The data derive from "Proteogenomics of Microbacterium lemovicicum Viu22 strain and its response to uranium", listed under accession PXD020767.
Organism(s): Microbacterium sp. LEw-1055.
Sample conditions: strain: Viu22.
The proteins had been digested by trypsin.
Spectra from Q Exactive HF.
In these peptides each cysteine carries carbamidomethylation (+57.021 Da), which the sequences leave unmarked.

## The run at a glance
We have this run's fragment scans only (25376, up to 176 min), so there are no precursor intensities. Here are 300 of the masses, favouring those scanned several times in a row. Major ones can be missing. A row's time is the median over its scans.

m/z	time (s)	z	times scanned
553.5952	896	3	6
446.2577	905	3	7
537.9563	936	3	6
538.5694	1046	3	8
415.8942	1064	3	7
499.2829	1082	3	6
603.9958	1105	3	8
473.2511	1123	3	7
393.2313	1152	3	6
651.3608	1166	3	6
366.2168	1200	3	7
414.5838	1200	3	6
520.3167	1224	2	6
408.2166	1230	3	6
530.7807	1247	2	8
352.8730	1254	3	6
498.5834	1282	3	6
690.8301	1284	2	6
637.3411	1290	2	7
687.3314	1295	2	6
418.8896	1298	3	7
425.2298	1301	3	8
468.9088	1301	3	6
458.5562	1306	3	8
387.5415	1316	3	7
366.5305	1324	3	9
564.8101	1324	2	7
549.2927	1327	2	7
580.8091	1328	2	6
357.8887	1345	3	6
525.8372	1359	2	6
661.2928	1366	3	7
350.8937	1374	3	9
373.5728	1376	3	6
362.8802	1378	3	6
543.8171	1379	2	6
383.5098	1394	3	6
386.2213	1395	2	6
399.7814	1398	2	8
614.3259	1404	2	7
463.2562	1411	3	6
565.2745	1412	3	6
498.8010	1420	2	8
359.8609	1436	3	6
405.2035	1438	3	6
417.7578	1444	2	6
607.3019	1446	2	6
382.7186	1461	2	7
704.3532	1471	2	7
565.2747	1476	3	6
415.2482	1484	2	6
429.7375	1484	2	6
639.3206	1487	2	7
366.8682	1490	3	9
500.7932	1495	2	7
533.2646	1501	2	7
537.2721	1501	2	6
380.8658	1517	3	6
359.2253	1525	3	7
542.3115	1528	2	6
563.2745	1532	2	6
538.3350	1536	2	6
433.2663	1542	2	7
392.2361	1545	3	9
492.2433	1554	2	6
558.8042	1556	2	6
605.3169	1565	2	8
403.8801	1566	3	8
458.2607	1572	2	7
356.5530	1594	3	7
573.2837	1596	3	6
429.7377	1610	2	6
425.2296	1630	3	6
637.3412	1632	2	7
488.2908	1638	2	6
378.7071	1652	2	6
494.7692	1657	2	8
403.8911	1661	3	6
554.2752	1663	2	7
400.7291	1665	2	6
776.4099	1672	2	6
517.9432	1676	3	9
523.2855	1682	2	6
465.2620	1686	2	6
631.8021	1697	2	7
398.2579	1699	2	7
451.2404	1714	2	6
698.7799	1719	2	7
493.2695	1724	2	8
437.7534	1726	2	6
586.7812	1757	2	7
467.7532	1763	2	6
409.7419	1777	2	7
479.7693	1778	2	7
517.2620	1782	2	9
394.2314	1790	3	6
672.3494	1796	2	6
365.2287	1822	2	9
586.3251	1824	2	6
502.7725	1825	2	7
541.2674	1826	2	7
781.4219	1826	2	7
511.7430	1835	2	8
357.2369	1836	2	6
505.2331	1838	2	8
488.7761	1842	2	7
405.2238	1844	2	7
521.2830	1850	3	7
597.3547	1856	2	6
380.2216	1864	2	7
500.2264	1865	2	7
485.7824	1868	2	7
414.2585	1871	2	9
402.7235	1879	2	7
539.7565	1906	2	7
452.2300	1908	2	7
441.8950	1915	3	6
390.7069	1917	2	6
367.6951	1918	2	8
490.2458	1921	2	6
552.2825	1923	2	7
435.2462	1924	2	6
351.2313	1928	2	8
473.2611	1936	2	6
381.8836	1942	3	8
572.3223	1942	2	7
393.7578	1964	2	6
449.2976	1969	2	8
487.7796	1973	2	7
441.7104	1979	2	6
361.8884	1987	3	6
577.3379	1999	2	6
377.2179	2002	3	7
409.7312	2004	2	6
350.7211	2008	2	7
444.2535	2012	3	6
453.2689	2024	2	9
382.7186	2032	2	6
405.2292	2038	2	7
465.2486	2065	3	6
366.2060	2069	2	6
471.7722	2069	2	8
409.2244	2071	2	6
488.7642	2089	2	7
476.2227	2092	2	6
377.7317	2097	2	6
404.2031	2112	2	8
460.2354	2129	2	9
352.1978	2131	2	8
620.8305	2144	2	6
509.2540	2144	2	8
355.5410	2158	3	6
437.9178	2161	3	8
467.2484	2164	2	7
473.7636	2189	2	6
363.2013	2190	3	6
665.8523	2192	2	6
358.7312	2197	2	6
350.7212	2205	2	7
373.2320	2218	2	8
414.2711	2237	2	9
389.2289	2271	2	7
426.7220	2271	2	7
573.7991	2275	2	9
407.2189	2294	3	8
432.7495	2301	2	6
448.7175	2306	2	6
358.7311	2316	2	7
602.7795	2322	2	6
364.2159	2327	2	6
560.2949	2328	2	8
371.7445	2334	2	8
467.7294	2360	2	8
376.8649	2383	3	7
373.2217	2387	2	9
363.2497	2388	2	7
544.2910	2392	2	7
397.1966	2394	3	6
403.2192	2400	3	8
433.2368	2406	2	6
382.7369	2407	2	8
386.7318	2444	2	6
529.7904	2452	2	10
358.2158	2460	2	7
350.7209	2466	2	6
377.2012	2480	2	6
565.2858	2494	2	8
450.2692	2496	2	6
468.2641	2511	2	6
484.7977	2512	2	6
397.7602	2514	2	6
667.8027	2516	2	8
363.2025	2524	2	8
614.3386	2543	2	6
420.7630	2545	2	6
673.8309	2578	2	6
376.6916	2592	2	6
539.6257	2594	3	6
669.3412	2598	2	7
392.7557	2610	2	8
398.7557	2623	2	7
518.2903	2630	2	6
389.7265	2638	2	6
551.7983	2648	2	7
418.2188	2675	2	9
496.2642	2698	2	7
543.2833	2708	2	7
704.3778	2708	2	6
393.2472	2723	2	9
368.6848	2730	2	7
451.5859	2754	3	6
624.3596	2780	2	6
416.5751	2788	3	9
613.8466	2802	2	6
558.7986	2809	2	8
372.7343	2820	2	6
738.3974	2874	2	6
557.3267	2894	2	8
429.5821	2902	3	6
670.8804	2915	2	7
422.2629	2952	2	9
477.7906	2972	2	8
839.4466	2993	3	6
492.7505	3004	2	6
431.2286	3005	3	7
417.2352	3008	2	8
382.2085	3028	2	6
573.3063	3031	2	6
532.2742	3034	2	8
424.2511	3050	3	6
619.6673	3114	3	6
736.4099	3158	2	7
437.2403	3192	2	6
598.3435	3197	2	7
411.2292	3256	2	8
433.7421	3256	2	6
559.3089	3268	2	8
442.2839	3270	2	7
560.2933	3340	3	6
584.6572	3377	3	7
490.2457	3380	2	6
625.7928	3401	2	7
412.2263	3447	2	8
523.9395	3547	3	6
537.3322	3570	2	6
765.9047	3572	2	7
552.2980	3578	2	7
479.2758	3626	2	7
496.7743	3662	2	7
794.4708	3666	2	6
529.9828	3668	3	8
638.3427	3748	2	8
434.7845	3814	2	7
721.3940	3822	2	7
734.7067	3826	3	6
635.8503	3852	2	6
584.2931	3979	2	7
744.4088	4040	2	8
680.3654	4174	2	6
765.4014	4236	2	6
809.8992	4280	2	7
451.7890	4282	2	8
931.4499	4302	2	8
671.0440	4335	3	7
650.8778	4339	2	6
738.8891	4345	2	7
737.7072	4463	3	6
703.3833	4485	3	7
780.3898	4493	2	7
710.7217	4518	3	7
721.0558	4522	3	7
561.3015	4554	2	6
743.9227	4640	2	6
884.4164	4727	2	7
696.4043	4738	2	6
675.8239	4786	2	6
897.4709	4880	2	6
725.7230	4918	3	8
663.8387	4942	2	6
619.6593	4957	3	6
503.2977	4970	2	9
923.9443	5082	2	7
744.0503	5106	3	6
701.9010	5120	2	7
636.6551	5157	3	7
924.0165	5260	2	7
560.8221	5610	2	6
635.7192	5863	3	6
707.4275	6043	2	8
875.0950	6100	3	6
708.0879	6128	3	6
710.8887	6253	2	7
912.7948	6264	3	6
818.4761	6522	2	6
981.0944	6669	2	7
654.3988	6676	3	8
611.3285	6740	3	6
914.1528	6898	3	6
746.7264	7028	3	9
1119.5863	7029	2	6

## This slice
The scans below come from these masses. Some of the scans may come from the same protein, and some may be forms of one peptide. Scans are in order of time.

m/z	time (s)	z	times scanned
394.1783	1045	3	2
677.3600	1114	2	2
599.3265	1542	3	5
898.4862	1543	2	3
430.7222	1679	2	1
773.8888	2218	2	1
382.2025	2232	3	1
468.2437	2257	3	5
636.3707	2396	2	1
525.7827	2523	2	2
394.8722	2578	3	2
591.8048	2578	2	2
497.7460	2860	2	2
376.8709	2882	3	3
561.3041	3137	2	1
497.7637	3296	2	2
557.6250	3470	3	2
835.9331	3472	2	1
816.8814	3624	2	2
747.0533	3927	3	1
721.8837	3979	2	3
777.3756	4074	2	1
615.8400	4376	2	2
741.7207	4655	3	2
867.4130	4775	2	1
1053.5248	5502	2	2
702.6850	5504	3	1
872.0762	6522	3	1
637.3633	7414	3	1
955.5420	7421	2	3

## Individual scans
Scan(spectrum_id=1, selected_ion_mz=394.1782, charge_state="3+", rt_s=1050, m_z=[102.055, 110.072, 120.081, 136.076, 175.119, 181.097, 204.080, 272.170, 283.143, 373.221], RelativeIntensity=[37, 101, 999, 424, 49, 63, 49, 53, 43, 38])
Rank 1: FYCAEHTPR 90%
Assignments:
120.08  imm. F
136.08  imm. Y
110.07  imm. H
272.17  y(2)
175.12  y(1)
283.14  a(2)
373.22  y(3)
102.06  imm. E

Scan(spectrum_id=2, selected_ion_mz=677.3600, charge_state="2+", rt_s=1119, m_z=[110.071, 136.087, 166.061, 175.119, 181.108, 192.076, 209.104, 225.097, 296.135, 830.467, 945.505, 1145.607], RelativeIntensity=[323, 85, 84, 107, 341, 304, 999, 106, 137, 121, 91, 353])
Rank 1: AHSLDKDEVIAR 90%
Source protein: RNA helicase (NS220_04030, A0A147EZJ6, Microbacterium testaceum)
Assignments:
209.10  b(2)
1145.61  y(10)
181.11  a(2)
110.07  imm. H
296.14  b(3)
830.47  y(7)
175.12  y(1)
225.10  int. HS
945.51  y(8)

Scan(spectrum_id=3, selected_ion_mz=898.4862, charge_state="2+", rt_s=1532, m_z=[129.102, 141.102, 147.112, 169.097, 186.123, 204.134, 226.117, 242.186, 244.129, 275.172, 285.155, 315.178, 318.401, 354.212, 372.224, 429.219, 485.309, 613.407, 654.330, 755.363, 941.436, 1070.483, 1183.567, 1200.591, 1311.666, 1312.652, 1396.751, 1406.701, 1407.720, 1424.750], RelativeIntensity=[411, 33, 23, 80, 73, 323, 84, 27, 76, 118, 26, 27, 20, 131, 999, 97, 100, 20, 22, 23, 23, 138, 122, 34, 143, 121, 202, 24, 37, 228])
Rank 1: TGRNPQTGEEIKIPAGK 99%
Assignments:
372.22  y(4)
129.10  y(1)-18
204.13  y(2)
1424.75  b(13)
1396.75  a(13)
1311.67  b(12)
1070.48  b(10)
354.21  y(4)-18
1183.57  b(11)
275.17  y(3)
485.31  y(5)
429.22  b(4)
226.12  int. PQ
169.10  int. PA
186.12  y(2)-18
1407.72  b(13)-17
141.10  int. PA-28
315.18  b(3)
242.19  int. IK
147.11  y(1)
941.44  b(9)
654.33  b(6)
613.41  y(6)

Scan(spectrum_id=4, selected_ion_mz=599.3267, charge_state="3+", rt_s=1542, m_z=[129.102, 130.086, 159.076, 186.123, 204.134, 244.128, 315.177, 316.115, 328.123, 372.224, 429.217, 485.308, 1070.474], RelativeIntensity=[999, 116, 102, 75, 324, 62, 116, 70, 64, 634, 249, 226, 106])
The same neutral mass as scan 3, in a different charge state and at about the same time. Shared peaks include scan 3's b(3), b(4), b(10), y(2), y(4) and y(5).
Rank 1: TGRNPQTGEEIKIPAGK 90%
Assignments:
129.10  y(1)-18
372.22  y(4)
204.13  y(2)
429.22  b(4)
485.31  y(5)
130.09  y(1)-17
315.18  b(3)
1070.47  b(10)
159.08  b(2)
186.12  y(2)-18
316.12  int. GEE

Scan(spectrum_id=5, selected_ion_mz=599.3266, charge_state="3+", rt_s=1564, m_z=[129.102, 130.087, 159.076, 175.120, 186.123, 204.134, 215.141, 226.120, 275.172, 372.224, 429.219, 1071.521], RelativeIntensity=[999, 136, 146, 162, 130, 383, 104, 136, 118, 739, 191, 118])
Same neutral mass as scan 3, in a different charge state. Shared peaks include scan 3's b(4), y(2), y(3) and y(4).
Rank 1: TGRNPQTGEEIKIPAGK 90%
Assignments:
129.10  y(1)-18
372.22  y(4)
204.13  y(2)
429.22  b(4)
159.08  b(2)
226.12  int. PQ
130.09  y(1)-17
186.12  y(2)-18
275.17  y(3)

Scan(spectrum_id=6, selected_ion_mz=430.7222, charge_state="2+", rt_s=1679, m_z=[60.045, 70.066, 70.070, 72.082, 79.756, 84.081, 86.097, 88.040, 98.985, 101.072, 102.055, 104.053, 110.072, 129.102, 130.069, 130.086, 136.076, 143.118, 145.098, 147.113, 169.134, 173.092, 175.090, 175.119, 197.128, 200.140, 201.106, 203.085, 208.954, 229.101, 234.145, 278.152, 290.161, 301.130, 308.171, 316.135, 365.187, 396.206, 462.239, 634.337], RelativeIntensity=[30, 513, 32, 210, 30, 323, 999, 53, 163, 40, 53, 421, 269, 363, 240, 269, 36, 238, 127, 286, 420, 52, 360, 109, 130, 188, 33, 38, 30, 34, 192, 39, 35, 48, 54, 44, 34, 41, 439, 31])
Rank 1: MAPVPMSK 98%
Assignments:
70.07  imm. P
462.24  y(4)
104.05  imm. M
129.10  y(1)-18
175.09  a(2)
84.08  imm. K-17
147.11  y(1)
130.09  y(1)-17
72.08  imm. V
234.15  y(2)
316.14  int. PMS
203.09  b(2)
365.19  y(3)
60.05  imm. S

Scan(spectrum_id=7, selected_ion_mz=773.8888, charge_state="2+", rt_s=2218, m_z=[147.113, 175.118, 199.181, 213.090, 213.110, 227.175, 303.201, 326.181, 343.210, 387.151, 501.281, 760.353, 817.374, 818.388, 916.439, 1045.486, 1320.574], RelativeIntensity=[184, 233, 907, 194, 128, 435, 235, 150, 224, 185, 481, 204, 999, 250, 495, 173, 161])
Rank 1: LLSSTEVGGSDGTPAR 99%
Assignments:
817.37  y(9)
199.18  a(2)
916.44  y(10)
501.28  y(5)
227.18  b(2)
175.12  y(1)
343.21  y(3)
760.35  y(8)
1045.49  y(11)
326.18  y(3)-17

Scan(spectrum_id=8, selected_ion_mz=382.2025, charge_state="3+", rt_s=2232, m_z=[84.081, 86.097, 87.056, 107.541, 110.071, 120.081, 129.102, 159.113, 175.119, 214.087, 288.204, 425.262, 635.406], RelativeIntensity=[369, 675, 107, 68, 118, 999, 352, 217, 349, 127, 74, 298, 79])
Rank 1: FM[Oxidation]TNPIHIR 99%
Source protein: a variant or close relative of RNA helicase (NS220_04030, A0A147EZJ6, Microbacterium testaceum)
Assignments:
120.08  imm. F
86.10  imm. L/I
175.12  y(1)
425.26  y(3)
110.07  imm. H
87.06  imm. N
635.41  y(5)
288.20  y(2)

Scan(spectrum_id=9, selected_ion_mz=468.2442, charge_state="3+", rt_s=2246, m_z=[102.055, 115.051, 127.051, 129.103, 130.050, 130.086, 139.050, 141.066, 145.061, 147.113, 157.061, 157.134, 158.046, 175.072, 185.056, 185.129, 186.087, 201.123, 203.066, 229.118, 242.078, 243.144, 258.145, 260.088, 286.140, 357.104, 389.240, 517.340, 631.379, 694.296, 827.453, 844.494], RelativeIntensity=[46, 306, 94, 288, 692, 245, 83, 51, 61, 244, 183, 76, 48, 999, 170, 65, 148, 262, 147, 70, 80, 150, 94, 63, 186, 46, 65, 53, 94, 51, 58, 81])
Rank 1: DSGDLANVNKLEK 99%
Assignments:
175.07  a(2)
129.10  y(1)-18
201.12  int. DL-28
130.09  y(1)-17
147.11  y(1)
286.14  int. GDL
185.06  b(2)-18
243.14  int. NK
186.09  int. AN
203.07  b(2)
258.15  y(2)-18
631.38  y(5)
127.05  int. SG-18
844.49  y(7)
242.08  b(3)-18
157.13  int. LA-28
229.12  int. DL
389.24  y(3)
185.13  int. LA
260.09  b(3)
145.06  int. SG
827.45  y(7)-17
517.34  y(4)
357.10  b(4)-18
102.06  imm. E

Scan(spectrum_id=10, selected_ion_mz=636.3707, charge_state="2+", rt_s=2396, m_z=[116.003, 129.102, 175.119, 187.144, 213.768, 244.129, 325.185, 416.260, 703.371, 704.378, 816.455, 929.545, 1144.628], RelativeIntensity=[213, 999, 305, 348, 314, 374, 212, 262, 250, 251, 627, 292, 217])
Rank 1: KDVLIATDVAAR 99%
Source protein: RNA helicase (NS220_04030, A0A147EZJ6, Microbacterium testaceum)
Assignments:
816.46  y(8)
244.13  b(2)
175.12  y(1)
929.55  y(9)
416.26  y(4)
703.37  y(7)
325.19  b(3)-18

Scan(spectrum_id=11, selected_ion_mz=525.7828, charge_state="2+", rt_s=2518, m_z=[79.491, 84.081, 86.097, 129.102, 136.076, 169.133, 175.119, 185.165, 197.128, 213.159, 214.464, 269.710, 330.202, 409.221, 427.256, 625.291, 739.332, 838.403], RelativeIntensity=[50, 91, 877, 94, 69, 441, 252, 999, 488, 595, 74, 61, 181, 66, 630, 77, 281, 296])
Rank 1: VLVNSEFSR 99%
Assignments:
185.17  a(2)
86.10  imm. L/I
213.16  b(2)
838.40  y(7)
739.33  y(6)
175.12  y(1)
625.29  y(5)
409.22  y(3)

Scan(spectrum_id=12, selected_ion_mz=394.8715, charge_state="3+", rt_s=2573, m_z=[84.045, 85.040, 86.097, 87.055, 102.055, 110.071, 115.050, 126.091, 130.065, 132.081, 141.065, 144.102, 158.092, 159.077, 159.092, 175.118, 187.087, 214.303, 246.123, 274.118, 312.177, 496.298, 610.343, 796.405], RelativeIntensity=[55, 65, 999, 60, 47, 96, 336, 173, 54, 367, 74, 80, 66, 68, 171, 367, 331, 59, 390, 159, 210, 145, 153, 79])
Rank 1: SWIGENAIHR 99%
Assignments:
86.10  imm. L/I
246.12  a(2)
175.12  y(1)
312.18  y(2)
159.09  imm. W
274.12  b(2)
610.34  y(5)
496.30  y(4)
110.07  imm. H
796.41  y(7)
158.09  y(1)-17
87.06  imm. N
84.05  imm. E-18
102.06  imm. E

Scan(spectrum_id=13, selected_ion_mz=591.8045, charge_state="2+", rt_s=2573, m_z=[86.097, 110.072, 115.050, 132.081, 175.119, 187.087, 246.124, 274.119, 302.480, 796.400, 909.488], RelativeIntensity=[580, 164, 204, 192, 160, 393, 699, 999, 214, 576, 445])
Same neutral mass as scan 12, in a different charge state and at about the same time. The peaks in common include scan 12's b(2), y(1) and y(7).
Rank 1: SWIGENAIHR 90%
Assignments:
274.12  b(2)
246.12  a(2)
86.10  imm. L/I
796.40  y(7)
909.49  y(8)
110.07  imm. H
175.12  y(1)

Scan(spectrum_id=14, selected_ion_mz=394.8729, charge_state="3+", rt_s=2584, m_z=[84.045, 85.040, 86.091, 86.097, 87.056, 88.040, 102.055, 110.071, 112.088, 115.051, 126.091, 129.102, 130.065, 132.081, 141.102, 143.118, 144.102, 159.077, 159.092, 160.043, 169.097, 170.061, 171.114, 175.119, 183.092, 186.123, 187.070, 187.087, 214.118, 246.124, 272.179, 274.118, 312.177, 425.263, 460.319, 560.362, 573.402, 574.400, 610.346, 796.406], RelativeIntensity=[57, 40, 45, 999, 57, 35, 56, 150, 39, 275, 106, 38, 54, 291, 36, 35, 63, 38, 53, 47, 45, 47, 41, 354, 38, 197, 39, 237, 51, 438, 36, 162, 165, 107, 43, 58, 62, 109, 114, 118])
The same neutral mass as scan 13, at another charge and at about the same time. Recurring here: that scan's b(2), y(1) and y(7).
Rank 1: SWIGENAIHR 98%
Assignments:
86.10  imm. L/I
246.12  a(2)
175.12  y(1)
312.18  y(2)
274.12  b(2)
110.07  imm. H
796.41  y(7)
610.35  y(5)
425.26  y(3)
87.06  imm. N
84.05  imm. E-18
102.06  imm. E
159.09  imm. W
171.11  int. IG
112.09  imm. R-17
187.07  int. GE
159.08  int. GE-28
143.12  int. IG-28

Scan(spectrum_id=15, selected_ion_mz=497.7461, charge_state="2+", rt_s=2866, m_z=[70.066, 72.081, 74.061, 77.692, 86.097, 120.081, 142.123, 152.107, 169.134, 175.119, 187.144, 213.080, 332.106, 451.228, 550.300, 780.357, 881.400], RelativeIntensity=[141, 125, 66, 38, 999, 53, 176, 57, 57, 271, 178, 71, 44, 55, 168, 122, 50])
Rank 1: LTDDVFER 99%
Assignments:
86.10  imm. L/I
175.12  y(1)
187.14  a(2)
550.30  y(4)
72.08  imm. V
780.36  y(6)
74.06  imm. T
451.23  y(3)
120.08  imm. F
881.40  y(7)

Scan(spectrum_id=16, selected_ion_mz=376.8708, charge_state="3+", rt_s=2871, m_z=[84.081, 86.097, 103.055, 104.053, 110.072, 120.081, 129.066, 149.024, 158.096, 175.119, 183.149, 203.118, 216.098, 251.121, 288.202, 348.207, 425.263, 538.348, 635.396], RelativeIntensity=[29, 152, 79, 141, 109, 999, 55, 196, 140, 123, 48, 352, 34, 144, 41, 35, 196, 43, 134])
Compared with scan 8, the neutral mass is about 16.00 Da lighter. Recurring here: scan 8's y(1), y(2), y(3) and y(5).
Rank 1: FMTNPIHIR 99%
Source protein: a variant or close relative of RNA helicase (NS220_04030, A0A147EZJ6, Microbacterium testaceum)
Assignments:
120.08  imm. F
425.26  y(3)
86.10  imm. L/I
251.12  a(2)
104.05  imm. M
635.40  y(5)
175.12  y(1)
110.07  imm. H
538.35  y(4)
288.20  y(2)
216.10  int. TN

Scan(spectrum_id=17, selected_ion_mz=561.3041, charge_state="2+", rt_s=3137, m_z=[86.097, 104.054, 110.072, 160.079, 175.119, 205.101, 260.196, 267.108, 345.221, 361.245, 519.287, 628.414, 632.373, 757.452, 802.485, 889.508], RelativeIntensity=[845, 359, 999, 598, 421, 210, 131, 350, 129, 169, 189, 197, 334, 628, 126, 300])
Rank 1: MTSGILTSVGR 99%
Assignments:
86.10  imm. L/I
175.12  y(1)
104.05  imm. M
632.37  y(6)
889.51  y(9)
205.10  a(2)
519.29  y(5)

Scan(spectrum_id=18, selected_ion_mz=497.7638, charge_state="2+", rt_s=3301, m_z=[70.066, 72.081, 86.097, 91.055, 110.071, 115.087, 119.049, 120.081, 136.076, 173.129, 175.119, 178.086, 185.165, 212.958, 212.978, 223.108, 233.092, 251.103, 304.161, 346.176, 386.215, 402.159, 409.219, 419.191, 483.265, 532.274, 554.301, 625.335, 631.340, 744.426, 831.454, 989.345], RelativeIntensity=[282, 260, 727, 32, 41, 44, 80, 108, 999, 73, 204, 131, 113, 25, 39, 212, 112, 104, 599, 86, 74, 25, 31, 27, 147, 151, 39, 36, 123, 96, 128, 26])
Rank 1: YSLVLDER 99%
Assignments:
136.08  imm. Y
86.10  imm. L/I
304.16  y(2)
72.08  imm. V
223.11  a(2)
175.12  y(1)
532.27  y(4)
831.45  y(7)
631.34  y(5)
233.09  b(2)-18
251.10  b(2)
744.43  y(6)
346.18  b(3)-18
419.19  y(3)
402.16  y(3)-17

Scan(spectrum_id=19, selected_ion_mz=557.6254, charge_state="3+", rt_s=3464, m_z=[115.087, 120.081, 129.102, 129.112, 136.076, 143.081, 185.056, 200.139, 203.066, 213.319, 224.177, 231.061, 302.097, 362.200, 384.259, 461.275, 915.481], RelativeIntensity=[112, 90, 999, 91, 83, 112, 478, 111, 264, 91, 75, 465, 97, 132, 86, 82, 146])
Rank 1: DDAAAAKLPEEVVSAGK 90%
Assignments:
129.10  y(1)-18
231.06  b(2)
203.07  a(2)
915.48  y(9)
362.20  y(4)
302.10  b(3)
384.26  int. AAKL
461.28  y(5)

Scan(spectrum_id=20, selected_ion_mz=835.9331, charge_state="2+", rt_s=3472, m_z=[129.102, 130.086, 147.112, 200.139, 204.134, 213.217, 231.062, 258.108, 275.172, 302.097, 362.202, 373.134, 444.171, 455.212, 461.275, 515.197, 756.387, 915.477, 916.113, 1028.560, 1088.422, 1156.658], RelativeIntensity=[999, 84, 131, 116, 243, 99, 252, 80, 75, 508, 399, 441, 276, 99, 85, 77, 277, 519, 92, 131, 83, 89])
The same neutral mass as scan 19, at another charge and at about the same time. Shared peaks include that scan's b(2), b(3), y(4), y(5) and y(9).
Rank 1: DDAAAAKLPEEVVSAGK 99%
Assignments:
129.10  y(1)-18
915.48  y(9)
302.10  b(3)
373.13  b(4)
362.20  y(4)
756.39  b(8)
444.17  b(5)
231.06  b(2)
204.13  y(2)
147.11  y(1)
1028.56  y(10)
200.14  int. AK
455.21  int. PEEV
1156.66  y(11)
461.28  y(5)
130.09  y(1)-17
258.11  int. DAA
275.17  y(3)

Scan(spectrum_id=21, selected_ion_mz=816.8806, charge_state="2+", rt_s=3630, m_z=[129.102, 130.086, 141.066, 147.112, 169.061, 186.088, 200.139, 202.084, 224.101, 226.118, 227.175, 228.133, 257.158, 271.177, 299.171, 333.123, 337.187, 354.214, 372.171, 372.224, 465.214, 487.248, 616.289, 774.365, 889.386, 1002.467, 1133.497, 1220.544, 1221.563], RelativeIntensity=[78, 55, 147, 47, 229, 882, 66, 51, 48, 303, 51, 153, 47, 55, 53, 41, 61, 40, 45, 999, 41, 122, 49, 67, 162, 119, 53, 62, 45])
Rank 1: ANINSMLDSAEDPQK 99%
Assignments:
372.22  y(3)
186.09  b(2)
226.12  int. PQ
169.06  b(2)-17
889.39  y(8)
228.13  int. NI
487.25  y(4)
1002.47  y(9)
129.10  y(1)-18
774.37  y(7)
200.14  int. NI-28
1220.54  y(11)
271.18  a(3)
130.09  y(1)-17
299.17  b(3)
1133.50  y(10)
202.08  int. NS
616.29  y(5)
147.11  y(1)
257.16  y(2)-18
333.12  int. NSM
354.21  y(3)-18

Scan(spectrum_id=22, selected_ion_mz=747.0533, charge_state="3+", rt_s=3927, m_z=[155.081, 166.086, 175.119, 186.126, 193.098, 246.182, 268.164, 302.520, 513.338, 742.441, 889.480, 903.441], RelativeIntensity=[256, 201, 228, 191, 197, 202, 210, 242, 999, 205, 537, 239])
Rank 1: KALQEEFGYANVM[Oxidation]QTPGLVK 90%
Assignments:
513.34  y(5)
889.48  y(8)
155.08  int. PG
903.44  b(8)
268.16  int. PGL
742.44  y(7)
246.18  y(2)

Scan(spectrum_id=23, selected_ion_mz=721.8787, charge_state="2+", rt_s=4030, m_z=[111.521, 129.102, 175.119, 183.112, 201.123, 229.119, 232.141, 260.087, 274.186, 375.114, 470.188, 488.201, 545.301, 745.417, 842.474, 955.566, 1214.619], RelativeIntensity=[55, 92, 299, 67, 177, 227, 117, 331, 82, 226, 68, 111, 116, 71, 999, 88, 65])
Rank 1: IDSGDLPTVAAEVR 99%
Assignments:
842.47  y(8)
260.09  int. DSG
175.12  y(1)
229.12  b(2)
375.11  int. DSGD
201.12  a(2)
545.30  y(5)
488.20  b(5)
955.57  y(9)
274.19  y(2)
745.42  y(7)
470.19  b(5)-18
1214.62  y(12)

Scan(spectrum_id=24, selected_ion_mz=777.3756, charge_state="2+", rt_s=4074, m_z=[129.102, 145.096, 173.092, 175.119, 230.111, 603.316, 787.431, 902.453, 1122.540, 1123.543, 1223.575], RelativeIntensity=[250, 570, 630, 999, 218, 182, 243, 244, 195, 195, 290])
Rank 1: TAGTTGYDALAEIDR 99%
Source protein: Malto-oligosyltrehalose synthase (treY, A0A2T7WHP6, Microbacterium testaceum)
Assignments:
175.12  y(1)
173.09  b(2)
145.10  a(2)
1223.58  y(11)
902.45  y(8)
787.43  y(7)
230.11  b(3)
1122.54  y(10)
1123.54  y(10) iso1
603.32  y(5)

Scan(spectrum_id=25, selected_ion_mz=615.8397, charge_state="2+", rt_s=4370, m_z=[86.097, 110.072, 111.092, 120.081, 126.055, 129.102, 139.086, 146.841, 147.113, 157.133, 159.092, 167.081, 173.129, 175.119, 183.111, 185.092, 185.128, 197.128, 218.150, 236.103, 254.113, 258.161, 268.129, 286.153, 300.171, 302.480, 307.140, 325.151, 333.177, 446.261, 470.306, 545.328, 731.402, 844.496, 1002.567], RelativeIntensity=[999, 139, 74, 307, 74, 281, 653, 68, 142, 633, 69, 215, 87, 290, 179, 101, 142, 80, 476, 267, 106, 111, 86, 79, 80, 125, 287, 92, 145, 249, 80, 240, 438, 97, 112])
Rank 1: IADSIQVSEIR 65%
Source protein: Malto-oligosyltrehalose synthase (treY, A0A2T7WHP6, Microbacterium testaceum), if the peptide is right
Assignments:
86.10  imm. L/I
157.13  a(2)
731.40  y(6)
175.12  y(1)
185.13  b(2)
844.50  y(7)

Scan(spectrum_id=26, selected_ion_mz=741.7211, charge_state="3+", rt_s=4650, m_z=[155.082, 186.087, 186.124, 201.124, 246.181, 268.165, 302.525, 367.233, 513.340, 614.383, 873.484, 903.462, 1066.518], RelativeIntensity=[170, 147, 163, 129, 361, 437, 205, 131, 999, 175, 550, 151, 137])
Relative to scan 22, the neutral mass is about 16.00 Da lighter. Recurring here: scan 22's b(8), y(2) and y(5). Moved by the same mass: that scan's y(8) to 873.48.
Rank 1: KALQEEFGYANVMQTPGLVK 90%
Assignments:
513.34  y(5)
873.48  y(8)
268.17  int. PGL
246.18  y(2)
614.38  y(6)
155.08  int. PG
903.46  b(8)
186.09  int. AN
1066.52  b(9)
367.23  int. PGLV

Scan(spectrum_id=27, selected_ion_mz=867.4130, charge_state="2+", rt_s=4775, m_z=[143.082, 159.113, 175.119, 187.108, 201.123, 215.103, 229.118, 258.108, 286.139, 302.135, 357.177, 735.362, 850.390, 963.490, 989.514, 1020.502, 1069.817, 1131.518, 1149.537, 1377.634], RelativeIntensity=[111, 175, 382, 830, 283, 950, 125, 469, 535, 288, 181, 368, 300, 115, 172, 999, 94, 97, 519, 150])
Rank 1: DVAADLEGLDSTTAAER 99%
Source protein: Isoleucine--tRNA ligase (ileS, A0A147FBJ0, Microbacterium testaceum)
Assignments:
1020.50  y(10)
215.10  b(2)
187.11  a(2)
286.14  b(3)
1149.54  y(11)
258.11  int. AAD
175.12  y(1)
735.36  y(7)
850.39  y(8)
201.12  int. DL-28
357.18  b(4)
229.12  int. DL
143.08  int. AA
1131.52  y(11)-18

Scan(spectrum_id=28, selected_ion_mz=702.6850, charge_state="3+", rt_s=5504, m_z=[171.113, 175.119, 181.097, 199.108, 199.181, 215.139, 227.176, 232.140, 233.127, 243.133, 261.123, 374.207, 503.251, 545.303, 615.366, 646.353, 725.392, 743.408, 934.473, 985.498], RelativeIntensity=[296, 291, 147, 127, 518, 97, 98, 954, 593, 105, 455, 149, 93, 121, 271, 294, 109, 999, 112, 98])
Rank 1: VAPYLELDSDPYPTVVDGR 90%
Assignments:
743.41  y(7)
232.14  y(2)
233.13  int. PY-28
261.12  int. PY
171.11  b(2)
646.35  y(6)
175.12  y(1)
374.21  int. PYL
181.10  int. PT-18
199.11  int. PT
545.30  y(5)
725.39  y(7)-18
243.13  int. LE
215.14  int. LE-28
503.25  int. PYLE

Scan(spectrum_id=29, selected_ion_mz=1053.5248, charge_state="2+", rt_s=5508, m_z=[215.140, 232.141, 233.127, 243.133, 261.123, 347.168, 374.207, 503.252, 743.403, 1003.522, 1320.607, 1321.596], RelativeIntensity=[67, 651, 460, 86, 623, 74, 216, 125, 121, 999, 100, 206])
Rank 1: VAPYLELDSDPYPTVVDGR 90%
Assignments:
1003.52  y(9)
232.14  y(2)
261.12  int. PY
233.13  int. PY-28
374.21  int. PYL
503.25  int. PYLE
743.40  y(7)
1320.61  y(12)
243.13  int. LE
347.17  y(3)
215.14  int. LE-28

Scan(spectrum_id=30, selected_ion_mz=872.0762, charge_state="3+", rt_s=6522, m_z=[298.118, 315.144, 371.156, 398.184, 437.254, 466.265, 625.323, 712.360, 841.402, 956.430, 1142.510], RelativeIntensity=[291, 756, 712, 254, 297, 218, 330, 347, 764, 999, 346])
Rank 1: WQTLPTPTGDVFEWDESSTYVR 90%
Assignments:
956.43  y(8)
841.40  y(7)
315.14  b(2)
371.16  int. PTGD
712.36  y(6)
1142.51  y(9)
625.32  y(5)
437.25  y(3)
298.12  b(2)-17
398.18  b(3)-18

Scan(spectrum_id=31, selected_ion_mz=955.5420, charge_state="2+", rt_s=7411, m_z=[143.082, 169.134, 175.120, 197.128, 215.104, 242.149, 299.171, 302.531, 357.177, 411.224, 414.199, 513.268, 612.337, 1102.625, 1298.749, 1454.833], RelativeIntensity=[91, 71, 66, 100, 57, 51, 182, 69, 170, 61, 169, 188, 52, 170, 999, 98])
Rank 1: AAVDVGVPVPVLAASLFER 90%
Assignments:
1298.75  y(12)
513.27  b(6)
357.18  b(4)
1102.63  y(10)
197.13  int. VP
1454.83  y(14)
143.08  b(2)
169.13  int. VP-28
175.12  y(1)
215.10  int. VD
612.34  b(7)
242.15  b(3)

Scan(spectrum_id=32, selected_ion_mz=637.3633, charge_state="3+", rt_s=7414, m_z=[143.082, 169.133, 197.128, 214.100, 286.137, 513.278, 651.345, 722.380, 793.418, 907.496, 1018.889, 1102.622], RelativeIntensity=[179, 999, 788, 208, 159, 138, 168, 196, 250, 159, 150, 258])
Rank 1: AAVDVGVPVPVLAASLFER 90%
Assignments:
1102.62  y(10)
793.42  y(7)
722.38  y(6)
143.08  b(2)
651.35  y(5)
286.14  int. AVD

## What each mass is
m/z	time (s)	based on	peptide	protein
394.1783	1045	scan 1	FYCAEHTPR	-
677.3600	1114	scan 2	AHSLDKDEVIAR	RNA helicase (A0A147EZJ6)
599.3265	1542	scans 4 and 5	TGRNPQTGEEIKIPAGK	-
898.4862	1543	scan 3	TGRNPQTGEEIKIPAGK	-
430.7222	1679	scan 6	MAPVPMSK	-
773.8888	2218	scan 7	LLSSTEVGGSDGTPAR	-
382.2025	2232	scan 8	FM[Oxidation]TNPIHIR	a variant or close relative of RNA helicase (A0A147EZJ6)
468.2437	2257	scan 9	DSGDLANVNKLEK	-
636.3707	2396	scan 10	KDVLIATDVAAR	RNA helicase (A0A147EZJ6)
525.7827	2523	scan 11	VLVNSEFSR	-
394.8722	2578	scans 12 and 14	SWIGENAIHR	-
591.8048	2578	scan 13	SWIGENAIHR	-
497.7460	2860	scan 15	LTDDVFER	-
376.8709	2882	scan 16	FMTNPIHIR	a variant or close relative of RNA helicase (A0A147EZJ6)
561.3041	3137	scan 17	MTSGILTSVGR	-
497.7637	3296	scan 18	YSLVLDER	-
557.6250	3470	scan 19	DDAAAAKLPEEVVSAGK	-
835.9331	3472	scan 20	DDAAAAKLPEEVVSAGK	-
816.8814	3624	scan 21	ANINSMLDSAEDPQK	-
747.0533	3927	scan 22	KALQEEFGYANVM[Oxidation]QTPGLVK	-
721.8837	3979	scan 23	IDSGDLPTVAAEVR	-
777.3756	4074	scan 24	TAGTTGYDALAEIDR	treY
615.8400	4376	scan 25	IADSIQVSEIR (uncertain)	treY, if the peptide is right
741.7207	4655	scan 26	KALQEEFGYANVMQTPGLVK	-
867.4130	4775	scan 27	DVAADLEGLDSTTAAER	ileS
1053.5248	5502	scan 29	VAPYLELDSDPYPTVVDGR	-
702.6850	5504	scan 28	VAPYLELDSDPYPTVVDGR	-
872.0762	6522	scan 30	WQTLPTPTGDVFEWDESSTYVR	-
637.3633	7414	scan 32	AAVDVGVPVPVLAASLFER	-
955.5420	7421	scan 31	AAVDVGVPVPVLAASLFER	-

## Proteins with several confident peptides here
- Scans 2, 8, 10 and 16: 3 peptides of RNA helicase (NS220_04030, A0A147EZJ6, Microbacterium testaceum) or of its close relatives.